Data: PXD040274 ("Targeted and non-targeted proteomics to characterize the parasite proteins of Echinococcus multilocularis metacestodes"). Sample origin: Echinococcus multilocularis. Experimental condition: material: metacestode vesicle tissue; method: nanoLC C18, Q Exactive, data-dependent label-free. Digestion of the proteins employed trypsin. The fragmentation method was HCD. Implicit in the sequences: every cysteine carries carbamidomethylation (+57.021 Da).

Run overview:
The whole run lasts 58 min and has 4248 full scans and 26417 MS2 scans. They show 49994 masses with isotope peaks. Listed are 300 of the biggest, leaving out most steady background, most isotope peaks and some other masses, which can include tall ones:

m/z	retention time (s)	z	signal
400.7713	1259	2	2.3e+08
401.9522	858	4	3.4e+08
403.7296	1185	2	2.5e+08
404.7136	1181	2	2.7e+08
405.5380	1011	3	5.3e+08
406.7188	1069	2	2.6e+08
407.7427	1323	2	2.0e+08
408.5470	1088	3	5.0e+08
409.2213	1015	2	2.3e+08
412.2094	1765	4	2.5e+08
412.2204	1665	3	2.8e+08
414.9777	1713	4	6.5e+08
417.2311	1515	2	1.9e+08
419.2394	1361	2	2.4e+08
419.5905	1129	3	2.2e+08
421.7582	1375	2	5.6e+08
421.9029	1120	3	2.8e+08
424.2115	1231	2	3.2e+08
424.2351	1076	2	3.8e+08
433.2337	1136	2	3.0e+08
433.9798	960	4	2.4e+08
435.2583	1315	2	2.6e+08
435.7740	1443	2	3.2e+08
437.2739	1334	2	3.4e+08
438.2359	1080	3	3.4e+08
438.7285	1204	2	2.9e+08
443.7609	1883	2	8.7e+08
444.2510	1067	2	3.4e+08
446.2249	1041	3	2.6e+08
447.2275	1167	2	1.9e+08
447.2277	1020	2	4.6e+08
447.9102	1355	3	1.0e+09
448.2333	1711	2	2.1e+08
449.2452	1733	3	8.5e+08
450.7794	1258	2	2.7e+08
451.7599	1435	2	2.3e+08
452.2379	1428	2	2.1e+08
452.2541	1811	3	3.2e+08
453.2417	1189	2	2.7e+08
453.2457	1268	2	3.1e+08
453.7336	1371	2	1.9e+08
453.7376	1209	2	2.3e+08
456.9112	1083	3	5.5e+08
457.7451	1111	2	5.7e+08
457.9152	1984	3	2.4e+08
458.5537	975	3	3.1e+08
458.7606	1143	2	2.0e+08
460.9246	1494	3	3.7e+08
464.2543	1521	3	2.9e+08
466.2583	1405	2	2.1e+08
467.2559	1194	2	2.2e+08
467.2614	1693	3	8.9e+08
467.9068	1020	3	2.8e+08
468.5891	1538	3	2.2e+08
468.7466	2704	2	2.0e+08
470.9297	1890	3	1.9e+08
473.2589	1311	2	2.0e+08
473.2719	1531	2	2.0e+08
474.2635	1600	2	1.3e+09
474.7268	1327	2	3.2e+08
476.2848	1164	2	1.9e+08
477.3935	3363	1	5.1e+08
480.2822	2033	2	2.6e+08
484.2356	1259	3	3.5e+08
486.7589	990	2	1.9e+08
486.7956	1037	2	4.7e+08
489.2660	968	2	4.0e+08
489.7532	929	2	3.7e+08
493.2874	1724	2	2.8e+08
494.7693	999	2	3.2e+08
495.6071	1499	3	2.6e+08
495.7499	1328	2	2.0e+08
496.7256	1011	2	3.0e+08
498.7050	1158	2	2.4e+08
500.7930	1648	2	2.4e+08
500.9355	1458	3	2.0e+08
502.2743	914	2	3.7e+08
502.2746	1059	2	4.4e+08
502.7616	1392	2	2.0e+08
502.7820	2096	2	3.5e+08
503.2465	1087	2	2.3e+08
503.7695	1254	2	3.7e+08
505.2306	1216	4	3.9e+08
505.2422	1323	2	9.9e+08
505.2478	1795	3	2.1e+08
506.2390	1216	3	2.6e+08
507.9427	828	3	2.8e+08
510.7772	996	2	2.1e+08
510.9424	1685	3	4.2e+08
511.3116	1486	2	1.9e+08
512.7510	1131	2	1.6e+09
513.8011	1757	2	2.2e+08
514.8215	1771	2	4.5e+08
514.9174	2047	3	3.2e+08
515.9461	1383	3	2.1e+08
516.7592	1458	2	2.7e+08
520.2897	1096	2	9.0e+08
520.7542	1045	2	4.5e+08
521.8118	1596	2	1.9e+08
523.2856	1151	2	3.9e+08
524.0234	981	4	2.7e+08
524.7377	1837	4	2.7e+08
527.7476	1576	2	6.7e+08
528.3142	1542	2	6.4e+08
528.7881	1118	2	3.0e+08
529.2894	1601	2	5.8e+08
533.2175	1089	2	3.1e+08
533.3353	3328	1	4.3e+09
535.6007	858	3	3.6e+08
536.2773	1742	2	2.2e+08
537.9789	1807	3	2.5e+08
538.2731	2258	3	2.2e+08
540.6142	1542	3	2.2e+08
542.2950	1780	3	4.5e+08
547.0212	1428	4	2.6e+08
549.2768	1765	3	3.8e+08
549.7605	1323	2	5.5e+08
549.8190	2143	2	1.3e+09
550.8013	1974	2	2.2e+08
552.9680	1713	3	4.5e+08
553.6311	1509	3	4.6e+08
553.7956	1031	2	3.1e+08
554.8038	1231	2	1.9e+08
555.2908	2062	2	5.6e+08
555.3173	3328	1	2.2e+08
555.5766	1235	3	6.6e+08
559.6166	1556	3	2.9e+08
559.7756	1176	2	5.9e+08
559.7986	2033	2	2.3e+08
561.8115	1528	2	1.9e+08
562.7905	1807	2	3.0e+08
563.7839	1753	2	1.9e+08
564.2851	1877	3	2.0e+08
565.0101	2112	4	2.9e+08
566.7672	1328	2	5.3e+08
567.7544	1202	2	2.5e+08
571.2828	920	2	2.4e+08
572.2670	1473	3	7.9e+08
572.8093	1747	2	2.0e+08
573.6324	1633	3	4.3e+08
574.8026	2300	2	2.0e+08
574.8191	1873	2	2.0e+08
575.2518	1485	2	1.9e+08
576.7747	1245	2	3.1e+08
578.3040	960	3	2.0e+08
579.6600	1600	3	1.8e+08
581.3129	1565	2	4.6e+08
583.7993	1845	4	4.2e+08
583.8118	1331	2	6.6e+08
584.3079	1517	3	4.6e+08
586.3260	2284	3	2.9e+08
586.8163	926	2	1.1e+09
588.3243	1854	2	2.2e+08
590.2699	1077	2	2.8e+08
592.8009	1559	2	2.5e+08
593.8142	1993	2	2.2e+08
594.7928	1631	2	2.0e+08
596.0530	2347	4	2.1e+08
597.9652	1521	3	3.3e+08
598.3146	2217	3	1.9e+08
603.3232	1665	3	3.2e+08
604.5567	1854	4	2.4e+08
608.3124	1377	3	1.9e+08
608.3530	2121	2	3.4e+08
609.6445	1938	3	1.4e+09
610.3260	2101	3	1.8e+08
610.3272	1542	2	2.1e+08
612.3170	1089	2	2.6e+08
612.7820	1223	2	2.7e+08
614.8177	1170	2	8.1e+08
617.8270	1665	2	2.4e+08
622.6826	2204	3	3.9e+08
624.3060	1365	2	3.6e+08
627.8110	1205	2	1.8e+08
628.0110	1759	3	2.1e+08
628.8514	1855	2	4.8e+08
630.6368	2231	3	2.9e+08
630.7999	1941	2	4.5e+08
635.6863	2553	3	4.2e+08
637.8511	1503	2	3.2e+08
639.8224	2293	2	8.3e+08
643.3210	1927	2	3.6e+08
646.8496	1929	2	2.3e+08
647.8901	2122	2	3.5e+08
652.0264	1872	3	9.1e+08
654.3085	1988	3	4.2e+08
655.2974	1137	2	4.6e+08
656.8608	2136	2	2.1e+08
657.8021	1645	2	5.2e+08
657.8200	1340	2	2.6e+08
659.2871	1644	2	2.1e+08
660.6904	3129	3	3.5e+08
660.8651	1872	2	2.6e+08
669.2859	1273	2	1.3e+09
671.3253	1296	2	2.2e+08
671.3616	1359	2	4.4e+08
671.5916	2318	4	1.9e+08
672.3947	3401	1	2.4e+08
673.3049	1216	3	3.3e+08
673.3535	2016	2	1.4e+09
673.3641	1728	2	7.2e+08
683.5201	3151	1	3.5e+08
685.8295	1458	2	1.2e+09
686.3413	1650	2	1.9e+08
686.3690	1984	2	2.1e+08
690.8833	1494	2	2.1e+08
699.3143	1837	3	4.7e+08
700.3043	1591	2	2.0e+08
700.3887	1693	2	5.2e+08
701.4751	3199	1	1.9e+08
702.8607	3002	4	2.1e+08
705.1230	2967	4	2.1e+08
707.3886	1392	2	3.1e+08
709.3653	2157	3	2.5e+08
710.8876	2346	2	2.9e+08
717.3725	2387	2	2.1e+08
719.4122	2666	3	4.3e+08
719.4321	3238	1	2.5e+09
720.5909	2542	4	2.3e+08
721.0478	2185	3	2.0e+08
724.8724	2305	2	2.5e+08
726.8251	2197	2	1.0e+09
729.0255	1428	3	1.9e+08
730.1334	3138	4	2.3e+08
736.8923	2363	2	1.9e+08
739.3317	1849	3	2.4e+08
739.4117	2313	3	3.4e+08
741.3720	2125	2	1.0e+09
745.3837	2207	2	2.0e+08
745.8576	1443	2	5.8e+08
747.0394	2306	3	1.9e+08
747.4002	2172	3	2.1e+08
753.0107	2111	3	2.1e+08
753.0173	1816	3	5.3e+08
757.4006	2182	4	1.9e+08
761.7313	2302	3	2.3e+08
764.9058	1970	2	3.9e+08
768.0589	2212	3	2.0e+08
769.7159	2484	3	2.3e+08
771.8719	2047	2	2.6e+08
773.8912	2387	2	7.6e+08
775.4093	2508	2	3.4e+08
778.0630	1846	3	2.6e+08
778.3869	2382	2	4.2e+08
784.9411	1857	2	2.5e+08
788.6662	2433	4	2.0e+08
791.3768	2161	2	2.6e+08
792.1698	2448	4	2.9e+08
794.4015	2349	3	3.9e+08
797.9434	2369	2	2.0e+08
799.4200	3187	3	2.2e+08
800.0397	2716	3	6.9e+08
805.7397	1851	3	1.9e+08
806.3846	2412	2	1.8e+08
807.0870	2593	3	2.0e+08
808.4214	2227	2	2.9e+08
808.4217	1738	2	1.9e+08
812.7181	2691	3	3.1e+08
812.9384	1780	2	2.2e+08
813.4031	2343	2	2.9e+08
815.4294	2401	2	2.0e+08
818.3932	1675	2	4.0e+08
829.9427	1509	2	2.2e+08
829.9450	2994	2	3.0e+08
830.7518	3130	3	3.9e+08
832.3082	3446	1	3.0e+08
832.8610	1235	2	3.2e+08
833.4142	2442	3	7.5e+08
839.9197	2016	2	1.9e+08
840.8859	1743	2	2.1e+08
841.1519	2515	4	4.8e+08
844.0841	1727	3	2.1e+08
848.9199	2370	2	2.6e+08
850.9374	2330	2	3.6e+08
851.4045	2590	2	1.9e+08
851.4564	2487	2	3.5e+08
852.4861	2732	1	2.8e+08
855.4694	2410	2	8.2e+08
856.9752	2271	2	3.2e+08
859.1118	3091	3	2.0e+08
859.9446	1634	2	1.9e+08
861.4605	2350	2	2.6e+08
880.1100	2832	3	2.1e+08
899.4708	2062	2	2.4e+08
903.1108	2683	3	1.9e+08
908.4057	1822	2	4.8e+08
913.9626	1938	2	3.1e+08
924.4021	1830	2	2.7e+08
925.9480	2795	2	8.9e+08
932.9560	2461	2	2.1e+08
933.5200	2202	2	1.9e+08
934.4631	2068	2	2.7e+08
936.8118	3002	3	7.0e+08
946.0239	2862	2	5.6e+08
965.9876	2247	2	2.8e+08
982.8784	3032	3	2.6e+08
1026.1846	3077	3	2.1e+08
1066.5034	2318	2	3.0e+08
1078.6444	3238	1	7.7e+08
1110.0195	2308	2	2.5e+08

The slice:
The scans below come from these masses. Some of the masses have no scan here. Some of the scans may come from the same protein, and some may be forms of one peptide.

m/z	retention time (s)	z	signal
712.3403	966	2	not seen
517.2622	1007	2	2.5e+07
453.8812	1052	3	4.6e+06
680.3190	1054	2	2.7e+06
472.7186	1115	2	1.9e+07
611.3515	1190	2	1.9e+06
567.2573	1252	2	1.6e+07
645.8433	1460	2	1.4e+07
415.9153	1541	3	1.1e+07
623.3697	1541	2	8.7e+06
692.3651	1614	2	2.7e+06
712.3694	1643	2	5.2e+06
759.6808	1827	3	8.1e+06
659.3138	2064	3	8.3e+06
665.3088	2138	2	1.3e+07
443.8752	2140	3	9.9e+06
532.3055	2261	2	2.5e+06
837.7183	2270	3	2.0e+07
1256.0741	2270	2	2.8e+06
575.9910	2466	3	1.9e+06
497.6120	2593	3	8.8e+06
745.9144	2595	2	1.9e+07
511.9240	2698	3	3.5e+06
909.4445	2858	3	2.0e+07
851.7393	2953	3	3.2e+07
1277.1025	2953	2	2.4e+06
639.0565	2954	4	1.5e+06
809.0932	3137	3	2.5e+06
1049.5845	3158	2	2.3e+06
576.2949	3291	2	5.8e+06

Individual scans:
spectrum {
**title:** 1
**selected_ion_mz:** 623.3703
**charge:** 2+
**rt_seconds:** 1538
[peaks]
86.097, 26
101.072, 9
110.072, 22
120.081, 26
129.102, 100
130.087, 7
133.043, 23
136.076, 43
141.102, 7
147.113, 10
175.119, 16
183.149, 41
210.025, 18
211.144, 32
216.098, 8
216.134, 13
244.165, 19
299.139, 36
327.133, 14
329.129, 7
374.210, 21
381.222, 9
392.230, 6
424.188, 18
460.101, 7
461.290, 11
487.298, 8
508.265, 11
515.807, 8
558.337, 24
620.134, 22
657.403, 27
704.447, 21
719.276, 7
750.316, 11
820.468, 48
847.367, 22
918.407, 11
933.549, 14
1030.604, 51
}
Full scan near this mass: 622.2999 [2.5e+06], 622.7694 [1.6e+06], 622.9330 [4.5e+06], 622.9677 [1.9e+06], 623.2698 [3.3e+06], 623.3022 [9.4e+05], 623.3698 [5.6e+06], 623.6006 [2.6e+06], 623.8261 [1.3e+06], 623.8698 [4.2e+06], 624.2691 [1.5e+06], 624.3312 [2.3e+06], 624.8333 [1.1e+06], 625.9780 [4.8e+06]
Rank 1: SKPLYVALAQR, 99%
Source protein: Polyadenylate-binding protein (EmuJ_000689000, A0A068YAR2)
Annotated peaks:
  86.097 L/I immonium
  101.072 Q immonium
  136.076 Y immonium
  175.119 y1+
  216.134 b2+
  374.210 int PLY
  487.298 y4+
  515.807 y9++
  558.337 y5+
  657.403 y6+
  820.468 y7+
  933.549 y8+
  1030.604 y9+

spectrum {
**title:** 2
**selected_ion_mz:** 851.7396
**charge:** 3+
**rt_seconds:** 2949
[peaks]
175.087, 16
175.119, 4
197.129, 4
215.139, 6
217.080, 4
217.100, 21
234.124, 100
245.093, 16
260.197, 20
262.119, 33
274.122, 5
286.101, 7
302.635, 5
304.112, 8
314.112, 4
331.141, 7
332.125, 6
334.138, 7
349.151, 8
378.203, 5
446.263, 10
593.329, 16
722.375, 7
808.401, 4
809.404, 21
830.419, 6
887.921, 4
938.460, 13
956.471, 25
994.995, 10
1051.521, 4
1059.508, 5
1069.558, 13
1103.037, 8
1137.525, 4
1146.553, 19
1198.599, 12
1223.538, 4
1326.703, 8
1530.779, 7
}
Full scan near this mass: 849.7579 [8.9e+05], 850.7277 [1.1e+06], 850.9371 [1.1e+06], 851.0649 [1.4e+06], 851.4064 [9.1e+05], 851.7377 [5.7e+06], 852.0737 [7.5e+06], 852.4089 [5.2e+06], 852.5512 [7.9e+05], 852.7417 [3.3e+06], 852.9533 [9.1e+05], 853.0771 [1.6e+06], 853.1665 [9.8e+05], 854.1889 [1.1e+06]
Rank 1: NFSSELTDEGFKEIFSEFGEIK, 99%
Source protein: Polyadenylate-binding protein (EmuJ_000689000, A0A068YAR2)
Annotated peaks:
  197.129 int LT-H2O
  215.139 int LT
  217.080 int SE
  234.124 a2+
  245.093 b2-NH3+
  260.197 y2+
  262.119 b2+
  286.101 int SSE-H2O
  304.112 int SSE
  331.141 b3-H2O+
  332.125 b3-NH3+
  334.138 int EGF
  349.151 b3+
  446.263 y4+
  593.329 y5+
  722.375 y6+
  809.404 y7+
  830.419 y14++
  887.921 y15++
  938.460 y16++
  956.471 y8+
  994.995 y17++
  1059.508 y18++
  1069.558 y9+
  1103.037 y19++
  1146.553 y20++
  1198.599 y10+
  1326.703 y11+
  1530.779 y13+

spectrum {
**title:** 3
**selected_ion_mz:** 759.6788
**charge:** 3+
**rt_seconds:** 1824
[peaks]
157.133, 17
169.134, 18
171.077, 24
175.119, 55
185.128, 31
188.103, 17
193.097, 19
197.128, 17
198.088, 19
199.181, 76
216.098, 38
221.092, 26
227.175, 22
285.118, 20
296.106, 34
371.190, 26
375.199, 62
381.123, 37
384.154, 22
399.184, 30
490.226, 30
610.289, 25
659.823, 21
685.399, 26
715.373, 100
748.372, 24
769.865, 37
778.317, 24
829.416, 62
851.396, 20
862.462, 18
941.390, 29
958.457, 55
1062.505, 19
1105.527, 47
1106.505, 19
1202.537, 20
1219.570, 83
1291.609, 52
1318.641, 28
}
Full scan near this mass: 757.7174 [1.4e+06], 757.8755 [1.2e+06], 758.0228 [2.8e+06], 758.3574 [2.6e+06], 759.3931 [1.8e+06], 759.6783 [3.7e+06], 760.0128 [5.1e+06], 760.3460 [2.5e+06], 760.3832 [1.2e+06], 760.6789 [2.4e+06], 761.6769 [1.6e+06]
Rank 1: QSSLCYGYVNFENPKDAER, 99%
Source protein: Polyadenylate-binding protein (EmuJ_000689000, A0A068YAR2)
Annotated peaks:
  175.119 y1+
  188.103 y3++
  193.097 int YG-CO
  198.088 b2-H2O+
  216.098 b2+
  221.092 int YG
  285.118 b3-H2O+
  375.199 y3+
  381.123 int CYG
  384.154 int YGY
  399.184 b4-NH3+
  490.226 y4+
  610.289 y10++
  659.823 y11++
  715.373 y6+
  769.865 y13++
  778.317 b7-H2O+
  829.416 y7+
  851.396 y14++
  941.390 b8-H2O+
  958.457 y8+
  1105.527 y9+
  1202.537 y10-NH3+
  1219.570 y10+
  1318.641 y11+

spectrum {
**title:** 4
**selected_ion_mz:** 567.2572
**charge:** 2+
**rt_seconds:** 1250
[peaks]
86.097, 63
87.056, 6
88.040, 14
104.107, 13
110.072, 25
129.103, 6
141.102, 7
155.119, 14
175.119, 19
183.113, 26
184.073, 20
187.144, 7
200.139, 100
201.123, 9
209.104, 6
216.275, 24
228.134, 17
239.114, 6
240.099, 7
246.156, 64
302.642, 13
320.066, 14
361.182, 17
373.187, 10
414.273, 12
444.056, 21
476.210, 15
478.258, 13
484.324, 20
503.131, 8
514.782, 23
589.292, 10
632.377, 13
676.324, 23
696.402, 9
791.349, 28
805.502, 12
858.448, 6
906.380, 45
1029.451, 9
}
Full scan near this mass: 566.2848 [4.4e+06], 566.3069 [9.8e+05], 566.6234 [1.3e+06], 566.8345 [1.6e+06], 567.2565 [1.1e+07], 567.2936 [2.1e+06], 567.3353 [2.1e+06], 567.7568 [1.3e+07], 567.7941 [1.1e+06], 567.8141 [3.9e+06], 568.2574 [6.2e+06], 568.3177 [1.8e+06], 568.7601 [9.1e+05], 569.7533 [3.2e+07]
Rank 1: NLDDSIDDAR, 99%
Source protein: Polyadenylate-binding protein (EmuJ_000689000, A0A068YAR2)
Annotated peaks:
  86.097 L/I immonium
  87.056 a1+
  88.040 D immonium
  175.119 y1+
  183.113 int SI-H2O
  200.139 a2+
  201.123 int SI
  228.134 b2+
  246.156 y2+
  361.182 y3+
  476.210 y4+
  589.292 y5+
  676.324 y6+
  791.349 y7+
  906.380 y8+

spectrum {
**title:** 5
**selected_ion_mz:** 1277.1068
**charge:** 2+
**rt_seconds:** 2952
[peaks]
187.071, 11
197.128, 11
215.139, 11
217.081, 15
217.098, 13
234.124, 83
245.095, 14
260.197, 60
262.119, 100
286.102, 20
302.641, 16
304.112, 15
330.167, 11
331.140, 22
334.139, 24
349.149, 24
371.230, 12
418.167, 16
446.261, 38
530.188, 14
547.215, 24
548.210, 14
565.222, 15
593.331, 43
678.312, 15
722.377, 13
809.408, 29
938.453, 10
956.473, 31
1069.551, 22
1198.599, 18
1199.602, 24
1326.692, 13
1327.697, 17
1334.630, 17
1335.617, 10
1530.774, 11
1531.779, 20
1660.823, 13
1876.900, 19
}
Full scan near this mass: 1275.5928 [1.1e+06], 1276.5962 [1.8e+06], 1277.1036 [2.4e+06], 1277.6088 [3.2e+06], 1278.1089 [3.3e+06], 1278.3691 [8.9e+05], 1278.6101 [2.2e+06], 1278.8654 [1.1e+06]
Same neutral mass as scan 2, in a different charge state and at about the same time. Shared peaks include scan 2's y6+, y7+, y8+, y9+, y10+, y11+, y13+ and y16++.
Rank 1: NFSSELTDEGFKEIFSEFGEIK, 99%
Source protein: Polyadenylate-binding protein (EmuJ_000689000, A0A068YAR2)
Annotated peaks:
  187.071 int EG
  197.128 int LT-H2O
  215.139 int LT
  217.081 int SE
  234.124 a2+
  245.095 b2-NH3+
  260.197 y2+
  262.119 b2+
  286.102 int SSE-H2O
  304.112 int SSE
  330.167 int SEL
  331.140 b3-H2O+
  334.139 int EGF
  349.149 b3+
  371.230 y3-H2O+
  418.167 b4-H2O+
  446.261 y4+
  547.215 b5-H2O+
  565.222 b5+
  593.331 y5+
  678.312 b6+
  722.377 y6+
  809.408 y7+
  938.453 y16++
  956.473 y8+
  1069.551 y9+
  1198.599 y10+
  1199.602 y10+ iso1
  1326.692 y11+
  1327.697 y11+ iso1
  1530.774 y13+

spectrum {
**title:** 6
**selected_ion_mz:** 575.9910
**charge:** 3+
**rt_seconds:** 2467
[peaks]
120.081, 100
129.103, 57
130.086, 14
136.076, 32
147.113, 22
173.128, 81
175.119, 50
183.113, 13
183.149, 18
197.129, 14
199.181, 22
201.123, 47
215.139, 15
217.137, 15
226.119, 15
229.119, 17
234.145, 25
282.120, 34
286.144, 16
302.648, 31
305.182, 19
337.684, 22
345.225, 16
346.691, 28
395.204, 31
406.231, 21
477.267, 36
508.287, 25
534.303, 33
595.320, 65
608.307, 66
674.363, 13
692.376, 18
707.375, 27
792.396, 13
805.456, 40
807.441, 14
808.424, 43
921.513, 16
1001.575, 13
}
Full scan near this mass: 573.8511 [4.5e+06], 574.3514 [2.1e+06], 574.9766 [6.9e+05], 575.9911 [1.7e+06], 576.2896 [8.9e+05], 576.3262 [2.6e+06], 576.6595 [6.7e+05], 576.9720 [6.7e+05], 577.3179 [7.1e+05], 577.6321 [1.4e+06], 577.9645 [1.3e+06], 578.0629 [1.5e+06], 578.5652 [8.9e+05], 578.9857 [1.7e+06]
Rank 1: SGHLLSPILTVMATASK, 99%
Source protein: Synembryn A (EmuJ_000736200, A0A068YC68)
Annotated peaks:
  129.103 y1-H2O+
  130.086 y1-NH3+
  147.113 y1+
  173.128 int LS-CO
  183.113 int LS-H2O
  197.129 int LT-H2O
  201.123 int LS
  215.139 int LT
  234.145 y2+
  282.120 b3+
  305.182 y3+
  337.684 b7-H2O++
  346.691 b7++
  395.204 b4+
  406.231 y4+
  477.267 y5+
  508.287 b5+
  595.320 b6+
  608.307 y6+
  674.363 b7-H2O+
  692.376 b7+
  707.375 y7+
  805.456 b8+
  808.424 y8+
  921.513 y9+
  1001.575 b10-H2O+

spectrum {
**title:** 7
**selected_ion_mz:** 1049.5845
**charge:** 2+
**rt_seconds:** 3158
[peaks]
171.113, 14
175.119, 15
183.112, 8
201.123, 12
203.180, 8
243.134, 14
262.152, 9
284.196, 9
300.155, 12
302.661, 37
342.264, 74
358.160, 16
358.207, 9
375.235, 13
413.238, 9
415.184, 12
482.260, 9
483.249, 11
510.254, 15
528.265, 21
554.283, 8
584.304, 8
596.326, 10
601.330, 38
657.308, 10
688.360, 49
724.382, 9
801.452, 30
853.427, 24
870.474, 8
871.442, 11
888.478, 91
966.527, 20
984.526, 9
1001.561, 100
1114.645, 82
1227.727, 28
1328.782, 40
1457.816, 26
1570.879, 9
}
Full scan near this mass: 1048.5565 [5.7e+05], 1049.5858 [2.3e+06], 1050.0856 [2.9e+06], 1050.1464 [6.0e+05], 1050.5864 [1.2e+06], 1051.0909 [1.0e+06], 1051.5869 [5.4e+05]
Rank 1: LGLEDLETLIISLSPELSR, 99%
Source protein: GCS light chain (EmuJ_000887650, A0A068YG87)
Annotated peaks:
  171.113 b2+
  175.119 y1+
  183.112 int IS-H2O
  201.123 int IS
  243.134 int LE
  262.152 y2+
  284.196 b3+
  300.155 int GLE
  358.160 int LED
  358.207 y3-NH3+
  375.235 y3+
  413.238 b4+
  415.184 int GLED
  510.254 b5-H2O+
  528.265 b5+
  584.304 y5-NH3+
  601.330 y5+
  688.360 y6+
  801.452 y7+
  853.427 b8-H2O+
  870.474 y8-H2O+
  871.442 b8+
  888.478 y8+
  984.526 b9+
  1001.561 y9+
  1114.645 y10+
  1227.727 y11+
  1328.782 y12+
  1457.816 y13+

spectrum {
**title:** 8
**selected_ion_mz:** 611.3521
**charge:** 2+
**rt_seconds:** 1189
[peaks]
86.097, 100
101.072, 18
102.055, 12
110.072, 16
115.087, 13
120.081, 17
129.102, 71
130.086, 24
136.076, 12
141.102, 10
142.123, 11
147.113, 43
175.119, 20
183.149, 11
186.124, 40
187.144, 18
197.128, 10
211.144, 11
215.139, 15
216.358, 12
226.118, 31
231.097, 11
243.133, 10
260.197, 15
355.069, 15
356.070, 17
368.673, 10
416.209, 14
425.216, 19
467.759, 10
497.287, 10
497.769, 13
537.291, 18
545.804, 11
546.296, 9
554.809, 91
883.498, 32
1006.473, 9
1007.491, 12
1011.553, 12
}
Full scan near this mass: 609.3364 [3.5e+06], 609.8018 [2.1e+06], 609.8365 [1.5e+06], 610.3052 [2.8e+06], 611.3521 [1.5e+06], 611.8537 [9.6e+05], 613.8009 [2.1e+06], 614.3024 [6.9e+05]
Rank 1: IPQNTAHSLLK, 99%
Source protein: GCS light chain (EmuJ_000887650, A0A068YG87)
Annotated peaks:
  86.097 L/I immonium
  101.072 Q immonium
  110.072 H immonium
  129.102 y1-H2O+
  130.086 y1-NH3+
  147.113 y1+
  183.149 a2+
  211.144 b2+
  226.118 int PQ
  260.197 y2+
  416.209 b8-H2O++
  425.216 b8++
  497.769 y9-NH3++
  545.804 y10-H2O++
  546.296 y10-NH3++
  554.809 y10++
  883.498 y8+
  1011.553 y9+

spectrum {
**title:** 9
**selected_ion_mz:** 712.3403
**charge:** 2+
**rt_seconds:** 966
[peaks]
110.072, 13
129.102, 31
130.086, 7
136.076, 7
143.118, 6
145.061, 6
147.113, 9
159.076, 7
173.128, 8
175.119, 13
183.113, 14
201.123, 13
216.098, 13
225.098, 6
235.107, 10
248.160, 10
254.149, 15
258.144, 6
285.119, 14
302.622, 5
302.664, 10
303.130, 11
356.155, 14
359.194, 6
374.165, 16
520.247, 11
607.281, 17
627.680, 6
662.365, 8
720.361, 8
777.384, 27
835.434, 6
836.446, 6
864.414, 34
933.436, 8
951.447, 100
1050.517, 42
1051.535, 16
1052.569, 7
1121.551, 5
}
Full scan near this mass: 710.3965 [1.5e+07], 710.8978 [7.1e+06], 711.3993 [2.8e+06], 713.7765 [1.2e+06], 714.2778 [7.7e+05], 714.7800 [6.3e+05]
Rank 1: ASSGAVSSGLSGNSSR, 98%
Source protein: WD repeat containing protein mio (EmuJ_000884700, A0A068Y9J2)
Annotated peaks:
  145.061 int SG
  159.076 b2+
  173.128 int LS-CO
  175.119 y1+
  183.113 int LS-H2O
  201.123 int LS
  216.098 int SGA
  258.144 int AVS
  285.119 b4-H2O+
  303.130 b4+
  356.155 b5-H2O+
  374.165 b5+
  520.247 y5+
  607.281 y6+
  720.361 y7+
  777.384 y8+
  864.414 y9+
  933.436 y10-H2O+
  951.447 y10+
  1050.517 y11+
  1121.551 y12+

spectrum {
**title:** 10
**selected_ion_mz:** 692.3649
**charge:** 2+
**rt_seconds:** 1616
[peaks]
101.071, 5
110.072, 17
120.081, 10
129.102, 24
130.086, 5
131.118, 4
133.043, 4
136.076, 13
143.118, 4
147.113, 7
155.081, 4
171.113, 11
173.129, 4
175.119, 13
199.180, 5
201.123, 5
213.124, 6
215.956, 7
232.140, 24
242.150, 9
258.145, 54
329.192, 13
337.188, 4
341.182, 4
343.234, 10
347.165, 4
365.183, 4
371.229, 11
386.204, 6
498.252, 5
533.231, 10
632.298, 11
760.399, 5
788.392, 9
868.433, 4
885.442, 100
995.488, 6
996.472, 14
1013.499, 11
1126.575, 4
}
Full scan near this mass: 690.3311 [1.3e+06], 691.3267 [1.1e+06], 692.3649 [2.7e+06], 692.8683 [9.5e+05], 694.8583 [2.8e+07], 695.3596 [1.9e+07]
Rank 1: SGLIQPGVVGEDGR, 99%
Source protein: Synembryn A (EmuJ_000736200, A0A068YC68)
Annotated peaks:
  101.071 Q immonium
  143.118 int GL-CO
  155.081 int PG
  171.113 int GL
  175.119 y1+
  232.140 y2+
  242.150 int IQ
  258.145 b3+
  343.234 a4+
  347.165 y3+
  371.229 b4+
  498.252 y10-H2O++
  533.231 y5+
  632.298 y6+
  788.392 y8+
  885.442 y9+
  995.488 y10-H2O+
  996.472 y10-NH3+
  1013.499 y10+
  1126.575 y11+

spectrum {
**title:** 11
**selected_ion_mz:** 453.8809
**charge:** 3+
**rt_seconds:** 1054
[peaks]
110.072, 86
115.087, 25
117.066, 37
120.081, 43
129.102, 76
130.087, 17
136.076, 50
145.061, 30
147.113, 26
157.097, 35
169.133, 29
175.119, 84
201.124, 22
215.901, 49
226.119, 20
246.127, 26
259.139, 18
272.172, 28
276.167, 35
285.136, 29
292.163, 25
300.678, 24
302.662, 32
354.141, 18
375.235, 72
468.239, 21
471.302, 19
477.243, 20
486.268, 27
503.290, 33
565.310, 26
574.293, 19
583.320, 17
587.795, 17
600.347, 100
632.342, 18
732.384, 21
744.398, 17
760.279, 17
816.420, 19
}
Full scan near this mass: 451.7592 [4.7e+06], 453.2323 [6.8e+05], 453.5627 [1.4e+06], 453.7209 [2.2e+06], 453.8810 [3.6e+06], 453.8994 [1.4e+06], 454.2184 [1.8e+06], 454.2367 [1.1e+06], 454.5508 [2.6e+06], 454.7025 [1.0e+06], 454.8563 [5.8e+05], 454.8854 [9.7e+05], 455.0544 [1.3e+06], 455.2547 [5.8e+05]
Rank 1: SGDFHTDPQVTR, 99%
Source protein: Synembryn A (EmuJ_000736200, A0A068YC68)
Annotated peaks:
  110.072 H immonium
  117.066 a2+
  120.081 F immonium
  145.061 b2+
  175.119 y1+
  201.124 int VT
  226.119 int PQ
  259.139 y2-NH3+
  276.167 y2+
  285.136 int FH
  292.163 y5-NH3++
  300.678 y5++
  354.141 int HTD
  375.235 y3+
  468.239 y8-H2O++
  477.243 y8++
  486.268 y4-NH3+
  503.290 y4+
  583.320 y5-NH3+
  600.347 y5+
  816.420 y7+

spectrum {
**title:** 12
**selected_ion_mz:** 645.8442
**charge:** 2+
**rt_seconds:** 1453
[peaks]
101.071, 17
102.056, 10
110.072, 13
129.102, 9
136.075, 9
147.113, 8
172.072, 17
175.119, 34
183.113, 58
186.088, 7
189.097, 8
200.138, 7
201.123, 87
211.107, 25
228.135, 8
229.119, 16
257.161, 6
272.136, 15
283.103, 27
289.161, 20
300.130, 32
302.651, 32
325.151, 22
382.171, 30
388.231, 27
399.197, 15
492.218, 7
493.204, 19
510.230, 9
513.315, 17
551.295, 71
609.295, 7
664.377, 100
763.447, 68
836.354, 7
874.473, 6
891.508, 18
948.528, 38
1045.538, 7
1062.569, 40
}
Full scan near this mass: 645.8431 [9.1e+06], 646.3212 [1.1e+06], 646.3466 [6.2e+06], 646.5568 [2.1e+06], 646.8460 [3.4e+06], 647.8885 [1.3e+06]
Rank 1: EVNGQVLYVNR, 99%
Source protein: Polyadenylate-binding protein (EmuJ_000689000, A0A068YAR2)
Annotated peaks:
  101.071 Q immonium
  102.056 a1+
  136.075 Y immonium
  172.072 int NG
  175.119 y1+
  186.088 int GQ
  200.138 int QV-CO
  201.123 a2+
  211.107 b2-H2O+
  228.135 int QV
  229.119 b2+
  272.136 y2-NH3+
  289.161 y2+
  300.130 int NGQ
  325.151 b3-H2O+
  382.171 b4-H2O+
  388.231 y3+
  399.197 int VNGQ
  510.230 b5-H2O+
  551.295 y4+
  609.295 b6-H2O+
  664.377 y5+
  763.447 y6+
  874.473 y7-NH3+
  891.508 y7+
  948.528 y8+
  1045.538 y9-NH3+
  1062.569 y9+

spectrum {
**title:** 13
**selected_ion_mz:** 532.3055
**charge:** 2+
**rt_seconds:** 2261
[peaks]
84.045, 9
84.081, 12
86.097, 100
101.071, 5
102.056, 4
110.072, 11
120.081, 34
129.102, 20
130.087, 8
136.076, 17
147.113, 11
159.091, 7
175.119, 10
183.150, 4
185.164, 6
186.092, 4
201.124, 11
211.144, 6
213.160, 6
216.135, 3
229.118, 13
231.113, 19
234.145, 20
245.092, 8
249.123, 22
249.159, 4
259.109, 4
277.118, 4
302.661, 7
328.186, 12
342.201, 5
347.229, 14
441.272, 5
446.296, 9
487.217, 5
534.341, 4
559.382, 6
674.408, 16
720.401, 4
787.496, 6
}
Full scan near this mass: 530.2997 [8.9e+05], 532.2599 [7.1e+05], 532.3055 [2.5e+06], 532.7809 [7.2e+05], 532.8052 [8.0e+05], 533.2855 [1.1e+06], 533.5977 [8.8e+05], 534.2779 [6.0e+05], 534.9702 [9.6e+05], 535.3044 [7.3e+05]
Rank 1: EFIDIVLSK, 99%
Source protein: Nucleolar GTP-binding protein 1 (EmuJ_001145400, A0A068YGH1)
Annotated peaks:
  84.045 E-H2O immonium
  84.081 K-NH3 immonium
  86.097 L/I immonium
  102.056 a1+
  120.081 F immonium
  129.102 y1-H2O+
  130.087 y1-NH3+
  147.113 y1+
  185.164 int IV-CO
  201.124 int LS
  213.160 int IV
  216.135 y2-H2O+
  229.118 int ID
  234.145 y2+
  249.123 a2+
  259.109 b2-H2O+
  277.118 b2+
  328.186 int DIV
  342.201 int IDI
  347.229 y3+
  441.272 int IDIV
  446.296 y4+
  487.217 b4-H2O+
  559.382 y5+
  674.408 y6+
  787.496 y7+

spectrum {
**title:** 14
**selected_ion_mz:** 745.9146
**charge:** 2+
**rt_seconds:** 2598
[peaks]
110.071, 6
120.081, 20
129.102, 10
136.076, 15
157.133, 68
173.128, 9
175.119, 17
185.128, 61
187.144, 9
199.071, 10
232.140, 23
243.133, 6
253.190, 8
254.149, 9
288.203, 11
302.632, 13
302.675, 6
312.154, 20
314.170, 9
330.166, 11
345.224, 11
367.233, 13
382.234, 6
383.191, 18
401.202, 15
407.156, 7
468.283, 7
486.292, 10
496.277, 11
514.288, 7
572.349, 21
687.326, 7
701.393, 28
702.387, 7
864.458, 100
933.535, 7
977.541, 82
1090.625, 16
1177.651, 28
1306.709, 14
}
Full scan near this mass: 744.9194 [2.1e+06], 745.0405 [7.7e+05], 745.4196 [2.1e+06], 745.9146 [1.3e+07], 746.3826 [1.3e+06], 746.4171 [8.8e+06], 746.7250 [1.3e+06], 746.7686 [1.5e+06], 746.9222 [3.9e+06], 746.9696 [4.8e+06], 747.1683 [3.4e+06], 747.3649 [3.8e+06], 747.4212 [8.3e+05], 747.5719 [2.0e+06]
Rank 1: ALESLIYENILGR, 99%
Source protein: Polyadenylate-binding protein (EmuJ_000689000, A0A068YAR2)
Annotated peaks:
  136.076 Y immonium
  157.133 a2+
  175.119 y1+
  185.128 b2+
  232.140 y2+
  243.133 int LE
  312.154 int LES-H2O
  314.170 b3+
  330.166 int LES
  345.224 y3+
  383.191 b4-H2O+
  401.202 b4+
  407.156 int YEN
  486.292 a5+
  496.277 b5-H2O+
  514.288 b5+
  572.349 y5+
  701.393 y6+
  864.458 y7+
  977.541 y8+
  1090.625 y9+
  1177.651 y10+
  1306.709 y11+

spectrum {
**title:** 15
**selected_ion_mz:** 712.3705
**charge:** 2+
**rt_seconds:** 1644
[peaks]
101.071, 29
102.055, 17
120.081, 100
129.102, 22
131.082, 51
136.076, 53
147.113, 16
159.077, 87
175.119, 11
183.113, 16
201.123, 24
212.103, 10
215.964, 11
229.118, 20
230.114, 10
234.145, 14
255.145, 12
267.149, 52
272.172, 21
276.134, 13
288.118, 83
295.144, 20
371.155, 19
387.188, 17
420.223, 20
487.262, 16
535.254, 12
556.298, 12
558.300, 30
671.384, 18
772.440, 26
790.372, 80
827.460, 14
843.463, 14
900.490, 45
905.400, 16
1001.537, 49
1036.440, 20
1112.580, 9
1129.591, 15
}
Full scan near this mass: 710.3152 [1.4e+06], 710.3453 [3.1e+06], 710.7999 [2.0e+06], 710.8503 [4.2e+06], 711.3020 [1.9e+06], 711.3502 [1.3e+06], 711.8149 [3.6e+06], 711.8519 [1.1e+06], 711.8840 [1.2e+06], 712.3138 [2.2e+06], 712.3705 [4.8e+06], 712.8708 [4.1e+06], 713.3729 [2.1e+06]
Rank 1: FFQTGATLASQPR, 99%
Source protein: Polyadenylate-binding protein (EmuJ_000689000, A0A068YAR2)
Annotated peaks:
  101.071 Q immonium
  120.081 F immonium
  175.119 y1+
  212.103 int TGA-H2O
  230.114 int TGA
  255.145 y2-NH3+
  267.149 a2+
  272.172 y2+
  295.144 b2+
  487.262 y4+
  556.298 y11-H2O++
  558.300 y5+
  671.384 y6+
  843.463 y8+
  900.490 y9+
  1001.537 y10+
  1129.591 y11+
Likely co-fragmented peptide: SAEVMDPSADWSK (2+), giving y1+ 147.113, b2+ 159.077, y2+ 234.145, b3+ 288.118, b4+ 387.188, y3+ 420.223, y4+ 535.254, y7+ 790.372, y8+ 905.400, y9+ 1036.440

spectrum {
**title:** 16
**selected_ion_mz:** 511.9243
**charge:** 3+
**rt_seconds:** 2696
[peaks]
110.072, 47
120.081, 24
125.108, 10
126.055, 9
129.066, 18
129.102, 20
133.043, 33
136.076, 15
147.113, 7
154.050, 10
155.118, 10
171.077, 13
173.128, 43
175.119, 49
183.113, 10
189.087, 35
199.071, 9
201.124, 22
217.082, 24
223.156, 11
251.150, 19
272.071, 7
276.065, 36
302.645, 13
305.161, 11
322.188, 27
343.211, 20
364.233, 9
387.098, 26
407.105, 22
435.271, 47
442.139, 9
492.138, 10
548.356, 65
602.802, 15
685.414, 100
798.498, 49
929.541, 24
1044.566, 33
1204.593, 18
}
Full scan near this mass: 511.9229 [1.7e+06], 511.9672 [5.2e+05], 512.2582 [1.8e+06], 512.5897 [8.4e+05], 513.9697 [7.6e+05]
Rank 1: LSECDMLHLLFR, 99%
Source protein: Synembryn A (EmuJ_000736200, A0A068YC68)
Annotated peaks:
  110.072 H immonium
  120.081 F immonium
  133.043 C(cam) immonium
  173.128 a2+
  175.119 y1+
  183.113 b2-H2O+
  189.087 int SE-CO
  199.071 int SE-H2O
  201.124 b2+
  217.082 int SE
  223.156 int LH-CO
  251.150 int LH
  276.065 int CD
  305.161 y2-NH3+
  322.188 y2+
  343.211 y5++
  364.233 int LHL
  407.105 int CDM
  435.271 y3+
  492.138 int SECD
  548.356 y4+
  602.802 y9++
  685.414 y5+
  798.498 y6+
  929.541 y7+
  1044.566 y8+
  1204.593 y9+

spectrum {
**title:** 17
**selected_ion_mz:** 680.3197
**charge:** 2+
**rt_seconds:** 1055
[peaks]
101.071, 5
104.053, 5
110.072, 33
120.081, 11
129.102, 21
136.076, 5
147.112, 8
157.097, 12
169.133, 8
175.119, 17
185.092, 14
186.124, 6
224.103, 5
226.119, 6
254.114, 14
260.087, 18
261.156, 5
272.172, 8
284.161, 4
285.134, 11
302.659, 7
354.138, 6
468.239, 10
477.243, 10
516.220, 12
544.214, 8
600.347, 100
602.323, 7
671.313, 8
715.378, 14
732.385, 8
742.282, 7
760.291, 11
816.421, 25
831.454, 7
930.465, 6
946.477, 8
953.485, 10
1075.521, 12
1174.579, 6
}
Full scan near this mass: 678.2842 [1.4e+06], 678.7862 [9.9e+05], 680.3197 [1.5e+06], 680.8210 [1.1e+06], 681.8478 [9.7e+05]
The same neutral mass as scan 11, at another charge and at about the same time. Shared peaks include scan 11's y1+, y5+, y7+ and y8++.
Rank 1: SGDFHTDPQVTR, 99%
Source protein: Synembryn A (EmuJ_000736200, A0A068YC68)
Annotated peaks:
  101.071 Q immonium
  110.072 H immonium
  120.081 F immonium
  175.119 y1+
  226.119 int PQ
  260.087 b3+
  285.134 int FH
  354.138 int HTD
  468.239 y8-H2O++
  477.243 y8++
  516.220 a5+
  544.214 b5+
  600.347 y5+
  671.313 precursor-H2O++
  715.378 y6+
  742.282 b7-H2O+
  760.291 b7+
  816.421 y7+
  953.485 y8+

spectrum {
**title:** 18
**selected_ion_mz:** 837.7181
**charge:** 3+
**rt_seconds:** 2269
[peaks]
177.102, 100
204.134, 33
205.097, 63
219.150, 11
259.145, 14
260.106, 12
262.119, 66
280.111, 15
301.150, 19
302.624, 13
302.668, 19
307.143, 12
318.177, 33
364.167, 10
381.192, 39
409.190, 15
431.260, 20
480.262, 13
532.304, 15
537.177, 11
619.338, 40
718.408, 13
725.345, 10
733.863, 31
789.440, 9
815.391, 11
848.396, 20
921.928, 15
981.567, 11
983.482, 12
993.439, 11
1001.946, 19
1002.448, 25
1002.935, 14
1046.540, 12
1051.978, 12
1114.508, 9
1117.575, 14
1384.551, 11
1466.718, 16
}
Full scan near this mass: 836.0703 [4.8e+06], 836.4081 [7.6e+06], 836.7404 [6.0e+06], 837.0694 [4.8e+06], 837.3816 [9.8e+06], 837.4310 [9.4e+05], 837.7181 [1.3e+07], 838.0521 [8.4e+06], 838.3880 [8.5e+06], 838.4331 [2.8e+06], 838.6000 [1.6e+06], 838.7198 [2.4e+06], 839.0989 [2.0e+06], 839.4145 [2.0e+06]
Rank 1: GFGFVCFNDPDHAEQAVSTLNGK with an M+1 precursor, 99%
Source protein: Polyadenylate-binding protein (EmuJ_000689000, A0A068YAR2)
Annotated peaks:
  177.102 a2+
  204.134 y2+
  205.097 b2+
  260.106 int VC
  262.119 b3+
  301.150 y3-NH3+
  318.177 y3+
  381.192 a4+
  409.190 b4+
  431.260 y4+
  532.304 y5+
  537.177 int CFND
  619.338 y6+
  718.408 y7+
  725.345 y14-NH3++
  733.863 y14++
  789.440 y8+
  848.396 y16++
  921.928 y17++
  993.439 y18-NH3++
  1001.946 y18++
  1002.448 y18++ iso1
  1046.540 y10+
  1117.575 y11+
  1466.718 y14+

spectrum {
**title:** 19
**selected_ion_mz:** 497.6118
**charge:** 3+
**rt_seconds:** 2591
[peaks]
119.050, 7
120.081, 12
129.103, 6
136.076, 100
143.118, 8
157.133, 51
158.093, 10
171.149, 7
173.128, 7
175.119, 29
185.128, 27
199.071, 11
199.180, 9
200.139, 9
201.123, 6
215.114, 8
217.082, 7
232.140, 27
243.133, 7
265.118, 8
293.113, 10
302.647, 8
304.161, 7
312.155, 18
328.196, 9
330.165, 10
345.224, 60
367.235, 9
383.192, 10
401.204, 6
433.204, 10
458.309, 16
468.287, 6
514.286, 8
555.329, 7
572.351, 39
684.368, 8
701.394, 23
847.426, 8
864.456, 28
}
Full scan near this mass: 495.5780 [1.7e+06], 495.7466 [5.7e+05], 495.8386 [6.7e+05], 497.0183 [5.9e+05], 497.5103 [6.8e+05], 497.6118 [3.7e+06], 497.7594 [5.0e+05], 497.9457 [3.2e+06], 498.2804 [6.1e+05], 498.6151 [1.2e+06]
Same neutral mass as scan 14, at another charge and at about the same time. Shared peaks include that scan's b4+, b5+, y1+, y2+, y3+, y5+, y6+ and y7+.
Rank 1: ALESLIYENILGR, 99%
Source protein: Polyadenylate-binding protein (EmuJ_000689000, A0A068YAR2)
Annotated peaks:
  136.076 Y immonium
  157.133 a2+
  158.093 y1-NH3+
  173.128 int SL-CO
  175.119 y1+
  185.128 b2+
  199.071 int ES-H2O
  201.123 int SL
  215.114 y2-NH3+
  217.082 int ES
  232.140 y2+
  243.133 int LE
  265.118 int YE-CO
  293.113 int YE
  312.155 int LES-H2O
  328.196 y3-NH3+
  330.165 int LES
  345.224 y3+
  383.192 b4-H2O+
  401.204 b4+
  458.309 y4+
  514.286 b5+
  555.329 y5-NH3+
  572.351 y5+
  684.368 y6-NH3+
  701.394 y6+
  847.426 y7-NH3+
  864.456 y7+

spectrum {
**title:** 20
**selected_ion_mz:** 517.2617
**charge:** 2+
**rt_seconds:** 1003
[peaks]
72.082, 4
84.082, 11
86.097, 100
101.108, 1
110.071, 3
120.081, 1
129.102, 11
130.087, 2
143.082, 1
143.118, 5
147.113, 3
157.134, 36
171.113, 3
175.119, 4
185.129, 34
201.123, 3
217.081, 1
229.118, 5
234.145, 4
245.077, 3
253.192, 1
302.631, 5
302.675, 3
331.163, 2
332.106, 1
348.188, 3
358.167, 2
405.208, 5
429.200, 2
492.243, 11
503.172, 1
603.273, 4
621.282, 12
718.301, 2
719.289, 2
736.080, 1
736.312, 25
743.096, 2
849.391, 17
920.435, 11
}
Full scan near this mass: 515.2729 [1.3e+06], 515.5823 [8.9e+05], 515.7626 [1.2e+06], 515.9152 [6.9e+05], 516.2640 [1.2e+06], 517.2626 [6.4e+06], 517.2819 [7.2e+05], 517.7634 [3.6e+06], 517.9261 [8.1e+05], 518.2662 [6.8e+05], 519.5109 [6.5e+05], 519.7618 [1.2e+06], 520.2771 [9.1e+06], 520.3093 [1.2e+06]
Rank 1: IAIDESGNSK, 99%
Source protein: Polyadenylate-binding protein (EmuJ_000689000, A0A068YAR2)
Annotated peaks:
  84.082 K-NH3 immonium
  86.097 L/I immonium
  101.108 K immonium
  129.102 y1-H2O+
  130.087 y1-NH3+
  147.113 y1+
  157.134 a2+
  185.129 b2+
  201.123 int ID-CO
  217.081 int ES
  229.118 int ID
  234.145 y2+
  245.077 int DE
  302.631 y6-NH3++
  331.163 y3-NH3+
  332.106 int DES
  348.188 y3+
  405.208 y4+
  429.200 int AIDE
  492.243 y5+
  603.273 y6-H2O+
  621.282 y6+
  718.301 y7-H2O+
  719.289 y7-NH3+
  736.312 y7+
  849.391 y8+
  920.435 y9+

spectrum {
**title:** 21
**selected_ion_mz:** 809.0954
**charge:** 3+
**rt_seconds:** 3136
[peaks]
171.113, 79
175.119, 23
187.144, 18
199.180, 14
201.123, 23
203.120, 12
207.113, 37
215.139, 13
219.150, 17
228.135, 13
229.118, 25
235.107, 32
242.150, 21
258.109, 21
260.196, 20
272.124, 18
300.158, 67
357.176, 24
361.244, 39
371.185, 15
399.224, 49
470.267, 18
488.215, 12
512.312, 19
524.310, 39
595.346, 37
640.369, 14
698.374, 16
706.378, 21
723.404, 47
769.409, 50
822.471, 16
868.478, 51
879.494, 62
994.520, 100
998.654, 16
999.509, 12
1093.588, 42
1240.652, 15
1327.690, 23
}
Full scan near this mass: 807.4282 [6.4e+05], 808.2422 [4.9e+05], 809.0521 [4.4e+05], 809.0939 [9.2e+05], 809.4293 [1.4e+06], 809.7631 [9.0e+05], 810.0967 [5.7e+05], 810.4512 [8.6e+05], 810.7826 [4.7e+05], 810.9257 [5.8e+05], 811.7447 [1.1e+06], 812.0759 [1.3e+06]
Rank 1: AVEVIQEVMVSFVDGVQAYTLK, 99%
Source protein: Expressed conserved protein (EmuJ_000523100, A0A068XZU4)
Annotated peaks:
  171.113 b2+
  187.144 int TL-CO
  201.123 int VE-CO
  207.113 int SF-CO
  215.139 int TL
  228.135 int VQ
  229.118 int VE
  235.107 int SF
  242.150 int IQ
  258.109 int QE
  260.196 y2+
  272.124 int VDG
  300.158 b3+
  357.176 int QEV
  361.244 y3+
  399.224 b4+
  488.215 int QEVM
  512.312 b5+
  524.310 y4+
  595.346 y5+
  640.369 b6+
  706.378 y6-NH3+
  723.404 y6+
  769.409 b7+
  822.471 y7+
  868.478 b8+
  879.494 y8+
  994.520 y9+
  999.509 b9+
  1093.588 y10+
  1240.652 y11+
  1327.690 y12+

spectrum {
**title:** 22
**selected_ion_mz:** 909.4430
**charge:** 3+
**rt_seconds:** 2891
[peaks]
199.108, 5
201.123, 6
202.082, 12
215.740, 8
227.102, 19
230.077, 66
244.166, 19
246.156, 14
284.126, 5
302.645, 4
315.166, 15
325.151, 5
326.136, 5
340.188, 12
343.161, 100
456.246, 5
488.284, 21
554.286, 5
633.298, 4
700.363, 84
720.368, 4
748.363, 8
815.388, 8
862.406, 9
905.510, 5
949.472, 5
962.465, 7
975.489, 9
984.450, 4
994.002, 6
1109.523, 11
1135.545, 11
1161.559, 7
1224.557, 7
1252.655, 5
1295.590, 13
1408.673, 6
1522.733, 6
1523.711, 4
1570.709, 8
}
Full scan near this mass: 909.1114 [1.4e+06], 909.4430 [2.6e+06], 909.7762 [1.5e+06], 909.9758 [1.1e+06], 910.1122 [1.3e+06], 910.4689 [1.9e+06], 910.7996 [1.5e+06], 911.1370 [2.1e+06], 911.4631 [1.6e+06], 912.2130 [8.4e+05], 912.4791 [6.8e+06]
Rank 1: NDIIPEIVDGHNIADFFDPDIEAR with an M+1 precursor, 99%
Source protein: Nucleolar GTP-binding protein 1 (EmuJ_001145400, A0A068YGH1)
Annotated peaks:
  199.108 int PE-CO
  202.082 a2+
  227.102 int PE
  230.077 b2+
  246.156 y2+
  315.166 a3+
  325.151 b3-H2O+
  326.136 b3-NH3+
  340.188 int IPE
  343.161 b3+
  456.246 b4+
  488.284 y4+
  554.286 int PEIVD
  700.363 y6+
  815.388 y7+
  962.465 y8+
  1109.523 y9+
  1135.545 y20++
  1224.557 y10+
  1295.590 y11+
  1408.673 y12+

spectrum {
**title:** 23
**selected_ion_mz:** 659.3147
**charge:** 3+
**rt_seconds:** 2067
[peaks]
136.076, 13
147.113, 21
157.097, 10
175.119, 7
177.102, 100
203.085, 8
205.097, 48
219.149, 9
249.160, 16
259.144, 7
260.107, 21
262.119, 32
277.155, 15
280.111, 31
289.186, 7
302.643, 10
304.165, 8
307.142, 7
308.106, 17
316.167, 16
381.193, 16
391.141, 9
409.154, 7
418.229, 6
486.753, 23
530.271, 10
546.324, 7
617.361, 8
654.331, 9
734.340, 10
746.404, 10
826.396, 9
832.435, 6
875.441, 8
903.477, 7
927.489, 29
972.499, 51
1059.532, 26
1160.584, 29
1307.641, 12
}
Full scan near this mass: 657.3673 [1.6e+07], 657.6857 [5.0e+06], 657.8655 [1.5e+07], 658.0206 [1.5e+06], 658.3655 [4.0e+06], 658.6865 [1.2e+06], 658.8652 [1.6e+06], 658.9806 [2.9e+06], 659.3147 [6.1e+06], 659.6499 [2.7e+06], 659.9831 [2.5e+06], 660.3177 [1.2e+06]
Rank 1: GFGFVCFTSPEEAKEAAK with an M+1 precursor, 99%
Source protein: Polyadenylate-binding protein (EmuJ_000689000, A0A068YAR2)
Annotated peaks:
  147.113 y1+
  177.102 a2+
  205.097 b2+
  260.107 int VC
  262.119 b3+
  280.111 int CF-CO
  289.186 y3+
  304.165 int GFV
  308.106 int CF
  391.141 int CFT-H2O
  409.154 int CFT
  418.229 y4+
  486.753 y9++
  530.271 y10++
  546.324 y5+
  617.361 y6+
  654.331 y12++
  734.340 y13++
  746.404 y7+
  875.441 y8+
  972.499 y9+
  1059.532 y10+
  1160.584 y11+
  1307.641 y12+

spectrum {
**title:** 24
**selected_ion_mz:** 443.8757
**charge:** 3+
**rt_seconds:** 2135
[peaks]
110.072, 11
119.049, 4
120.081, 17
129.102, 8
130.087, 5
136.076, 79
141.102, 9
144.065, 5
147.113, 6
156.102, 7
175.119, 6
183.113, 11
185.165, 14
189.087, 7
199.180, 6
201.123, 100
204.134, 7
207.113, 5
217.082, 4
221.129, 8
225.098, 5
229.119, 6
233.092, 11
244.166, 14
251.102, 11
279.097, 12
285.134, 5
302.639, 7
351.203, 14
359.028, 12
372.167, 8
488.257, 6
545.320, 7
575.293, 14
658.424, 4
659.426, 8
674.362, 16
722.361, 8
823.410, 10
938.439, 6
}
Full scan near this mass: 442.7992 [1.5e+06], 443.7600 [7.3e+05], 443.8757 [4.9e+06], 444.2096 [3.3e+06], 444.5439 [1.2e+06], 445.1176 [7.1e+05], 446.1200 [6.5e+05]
Rank 1: DLYDTFSHFGK, 99%
Source protein: Polyadenylate-binding protein (EmuJ_000689000, A0A068YAR2)
Annotated peaks:
  110.072 H immonium
  120.081 F immonium
  129.102 y1-H2O+
  130.087 y1-NH3+
  136.076 Y immonium
  147.113 y1+
  189.087 int DT-CO
  201.123 a2+
  204.134 y2+
  217.082 int DT
  225.098 int SH
  229.119 b2+
  251.102 int YD-CO
  279.097 int YD
  285.134 int HF
  351.203 y3+
  372.167 int FSH
  488.257 y4+
  575.293 y5+
  722.361 y6+
  823.410 y7+
  938.439 y8+

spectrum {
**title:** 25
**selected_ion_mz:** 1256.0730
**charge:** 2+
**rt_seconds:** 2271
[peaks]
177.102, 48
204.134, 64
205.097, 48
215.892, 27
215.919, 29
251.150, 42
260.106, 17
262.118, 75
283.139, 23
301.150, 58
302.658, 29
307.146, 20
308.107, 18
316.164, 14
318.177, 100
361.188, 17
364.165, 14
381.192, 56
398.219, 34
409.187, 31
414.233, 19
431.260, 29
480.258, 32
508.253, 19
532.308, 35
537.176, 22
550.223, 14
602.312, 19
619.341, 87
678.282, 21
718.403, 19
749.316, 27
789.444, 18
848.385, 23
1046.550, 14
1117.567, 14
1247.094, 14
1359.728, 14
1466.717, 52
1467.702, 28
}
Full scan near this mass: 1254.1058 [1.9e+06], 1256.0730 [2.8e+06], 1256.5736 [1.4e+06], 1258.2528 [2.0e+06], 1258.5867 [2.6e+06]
Rank 1: GFGFVCFNDPDHAEQAVSTLNGK with an M+1 precursor, 95%
Source protein: Polyadenylate-binding protein (EmuJ_000689000, A0A068YAR2)
Annotated peaks:
  177.102 a2+
  204.134 y2+
  205.097 b2+
  260.106 int VC
  262.118 b3+
  301.150 y3-NH3+
  308.107 int CF
  318.177 y3+
  381.192 a4+
  409.187 b4+
  414.233 y4-NH3+
  431.260 y4+
  480.258 a5+
  508.253 b5+
  532.308 y5+
  537.176 int CFND
  550.223 int PDHAE
  602.312 y6-NH3+
  619.341 y6+
  678.282 int PDHAEQ
  718.403 y7+
  789.444 y8+
  1046.550 y10+
  1466.717 y14+

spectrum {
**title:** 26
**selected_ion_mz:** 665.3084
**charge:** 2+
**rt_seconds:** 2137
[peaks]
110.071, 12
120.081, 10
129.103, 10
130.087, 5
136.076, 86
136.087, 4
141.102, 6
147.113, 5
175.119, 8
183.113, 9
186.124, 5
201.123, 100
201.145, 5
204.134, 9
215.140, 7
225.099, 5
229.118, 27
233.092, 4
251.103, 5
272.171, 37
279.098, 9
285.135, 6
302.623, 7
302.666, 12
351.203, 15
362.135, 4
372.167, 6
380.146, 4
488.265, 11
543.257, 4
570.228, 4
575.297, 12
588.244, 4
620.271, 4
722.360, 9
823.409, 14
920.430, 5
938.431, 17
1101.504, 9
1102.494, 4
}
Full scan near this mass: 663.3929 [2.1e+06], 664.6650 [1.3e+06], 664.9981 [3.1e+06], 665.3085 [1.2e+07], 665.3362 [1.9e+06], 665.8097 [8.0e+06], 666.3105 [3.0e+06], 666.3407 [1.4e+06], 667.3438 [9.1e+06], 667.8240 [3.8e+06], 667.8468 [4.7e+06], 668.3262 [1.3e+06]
Same neutral mass as scan 24, in a different charge state and at about the same time. Shared peaks include that scan's y1+, y2+, y3+, y4+, y5+, y6+, y7+ and y8+.
Rank 1: DLYDTFSHFGK, 99%
Source protein: Polyadenylate-binding protein (EmuJ_000689000, A0A068YAR2)
Annotated peaks:
  110.071 H immonium
  120.081 F immonium
  129.103 y1-H2O+
  130.087 y1-NH3+
  136.076 Y immonium
  147.113 y1+
  186.124 y2-H2O+
  201.123 a2+
  204.134 y2+
  225.099 int SH
  229.118 b2+
  251.103 int YD-CO
  279.098 int YD
  285.135 int HF
  351.203 y3+
  362.135 int YDT-H2O
  372.167 int FSH
  380.146 int YDT
  488.265 y4+
  575.297 y5+
  722.360 y6+
  823.409 y7+
  920.430 y8-H2O+
  938.431 y8+
  1101.504 y9+

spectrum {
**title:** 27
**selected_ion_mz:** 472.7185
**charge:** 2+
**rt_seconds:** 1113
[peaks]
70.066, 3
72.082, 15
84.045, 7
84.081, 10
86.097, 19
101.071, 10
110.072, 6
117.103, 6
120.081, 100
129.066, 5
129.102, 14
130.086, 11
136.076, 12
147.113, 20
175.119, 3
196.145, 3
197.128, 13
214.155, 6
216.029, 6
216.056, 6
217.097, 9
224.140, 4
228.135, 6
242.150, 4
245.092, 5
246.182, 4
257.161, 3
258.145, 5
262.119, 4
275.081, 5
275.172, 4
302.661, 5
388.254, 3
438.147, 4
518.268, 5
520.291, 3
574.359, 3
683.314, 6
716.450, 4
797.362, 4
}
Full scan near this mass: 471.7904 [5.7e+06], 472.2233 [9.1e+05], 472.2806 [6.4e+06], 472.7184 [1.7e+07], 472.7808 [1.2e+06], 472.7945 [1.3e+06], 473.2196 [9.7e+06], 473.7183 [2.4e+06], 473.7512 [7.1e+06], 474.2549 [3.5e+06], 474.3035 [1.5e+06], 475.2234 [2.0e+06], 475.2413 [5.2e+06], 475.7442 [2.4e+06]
Rank 1: FNNCYVK, 98%
Source protein: Polyadenylate-binding protein (EmuJ_000689000, A0A068YAR2)
Annotated peaks:
  72.082 V immonium
  84.081 K-NH3 immonium
  120.081 F immonium
  129.102 y1-H2O+
  130.086 y1-NH3+
  136.076 Y immonium
  147.113 y1+
  245.092 b2-NH3+
  246.182 y2+
  262.119 b2+
  275.081 int NC
  438.147 int NCY
  683.314 y5+
  797.362 y6+

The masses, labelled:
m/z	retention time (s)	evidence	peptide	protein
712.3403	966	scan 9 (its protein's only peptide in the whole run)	ASSGAVSSGLSGNSSR	WD repeat containing protein mio (A0A068Y9J2) (rests on one peptide)
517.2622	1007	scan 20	IAIDESGNSK	Polyadenylate-binding protein (A0A068YAR2)
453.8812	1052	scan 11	SGDFHTDPQVTR	Synembryn A (A0A068YC68)
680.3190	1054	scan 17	SGDFHTDPQVTR	Synembryn A (A0A068YC68)
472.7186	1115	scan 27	FNNCYVK	Polyadenylate-binding protein (A0A068YAR2)
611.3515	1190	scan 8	IPQNTAHSLLK	GCS light chain (A0A068YG87)
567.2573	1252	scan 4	NLDDSIDDAR	Polyadenylate-binding protein (A0A068YAR2)
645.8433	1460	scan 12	EVNGQVLYVNR	Polyadenylate-binding protein (A0A068YAR2)
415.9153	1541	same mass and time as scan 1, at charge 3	SKPLYVALAQR	Polyadenylate-binding protein (A0A068YAR2)
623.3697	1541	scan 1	SKPLYVALAQR	Polyadenylate-binding protein (A0A068YAR2)
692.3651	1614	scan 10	SGLIQPGVVGEDGR	Synembryn A (A0A068YC68)
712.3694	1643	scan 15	FFQTGATLASQPR	Polyadenylate-binding protein (A0A068YAR2)
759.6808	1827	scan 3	QSSLCYGYVNFENPKDAER	Polyadenylate-binding protein (A0A068YAR2)
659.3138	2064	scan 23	GFGFVCFTSPEEAKEAAK with an M+1 precursor	Polyadenylate-binding protein (A0A068YAR2)
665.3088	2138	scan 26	DLYDTFSHFGK	Polyadenylate-binding protein (A0A068YAR2)
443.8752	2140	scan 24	DLYDTFSHFGK	Polyadenylate-binding protein (A0A068YAR2)
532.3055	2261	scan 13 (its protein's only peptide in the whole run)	EFIDIVLSK	Nucleolar GTP-binding protein 1 (A0A068YGH1) (rests on one peptide)
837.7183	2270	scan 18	GFGFVCFNDPDHAEQAVSTLNGK with an M+1 precursor	Polyadenylate-binding protein (A0A068YAR2)
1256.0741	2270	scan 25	GFGFVCFNDPDHAEQAVSTLNGK with an M+1 precursor	Polyadenylate-binding protein (A0A068YAR2)
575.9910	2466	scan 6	SGHLLSPILTVMATASK	Synembryn A (A0A068YC68)
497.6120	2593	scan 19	ALESLIYENILGR	Polyadenylate-binding protein (A0A068YAR2)
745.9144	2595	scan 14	ALESLIYENILGR	Polyadenylate-binding protein (A0A068YAR2)
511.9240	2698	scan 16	LSECDMLHLLFR	Synembryn A (A0A068YC68)
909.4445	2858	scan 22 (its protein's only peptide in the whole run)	NDIIPEIVDGHNIADFFDPDIEAR with an M+1 precursor	Nucleolar GTP-binding protein 1 (A0A068YGH1) (rests on one peptide)
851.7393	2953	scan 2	NFSSELTDEGFKEIFSEFGEIK	Polyadenylate-binding protein (A0A068YAR2)
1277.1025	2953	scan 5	NFSSELTDEGFKEIFSEFGEIK	Polyadenylate-binding protein (A0A068YAR2)
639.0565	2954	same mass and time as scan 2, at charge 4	NFSSELTDEGFKEIFSEFGEIK	Polyadenylate-binding protein (A0A068YAR2)
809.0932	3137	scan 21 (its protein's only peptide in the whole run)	AVEVIQEVMVSFVDGVQAYTLK	Expressed conserved protein (A0A068XZU4) (rests on one peptide)
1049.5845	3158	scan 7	LGLEDLETLIISLSPELSR	GCS light chain (A0A068YG87)
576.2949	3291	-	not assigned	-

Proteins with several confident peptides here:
- Scans 1, 2, 3, 4, 5, 12, 14, 15, 18, 19, 20, 23, 24, 25, 26 and 27: 12 peptides of Polyadenylate-binding protein (EmuJ_000689000, A0A068YAR2). These scans cover residues 52-83, 117-127, 133-142, 192-220, 234-267, 303-312, 338-355, 363-373 and 419-431 of its 791 residues.
- Scans 6, 10, 11, 16 and 17: 4 peptides of Synembryn A (EmuJ_000736200, A0A068YC68). These scans cover residues 71-82, 282-293, 316-332 and 490-503 of its 547 residues.
- Scans 7 and 8: 2 peptides of GCS light chain (EmuJ_000887650, A0A068YG87). These scans cover residues 104-122 and 139-149 of its 300 residues.
- Scans 13 and 22: 2 peptides of Nucleolar GTP-binding protein 1 (EmuJ_001145400, A0A068YGH1). These scans cover residues 17-25 and 456-479 of its 668 residues.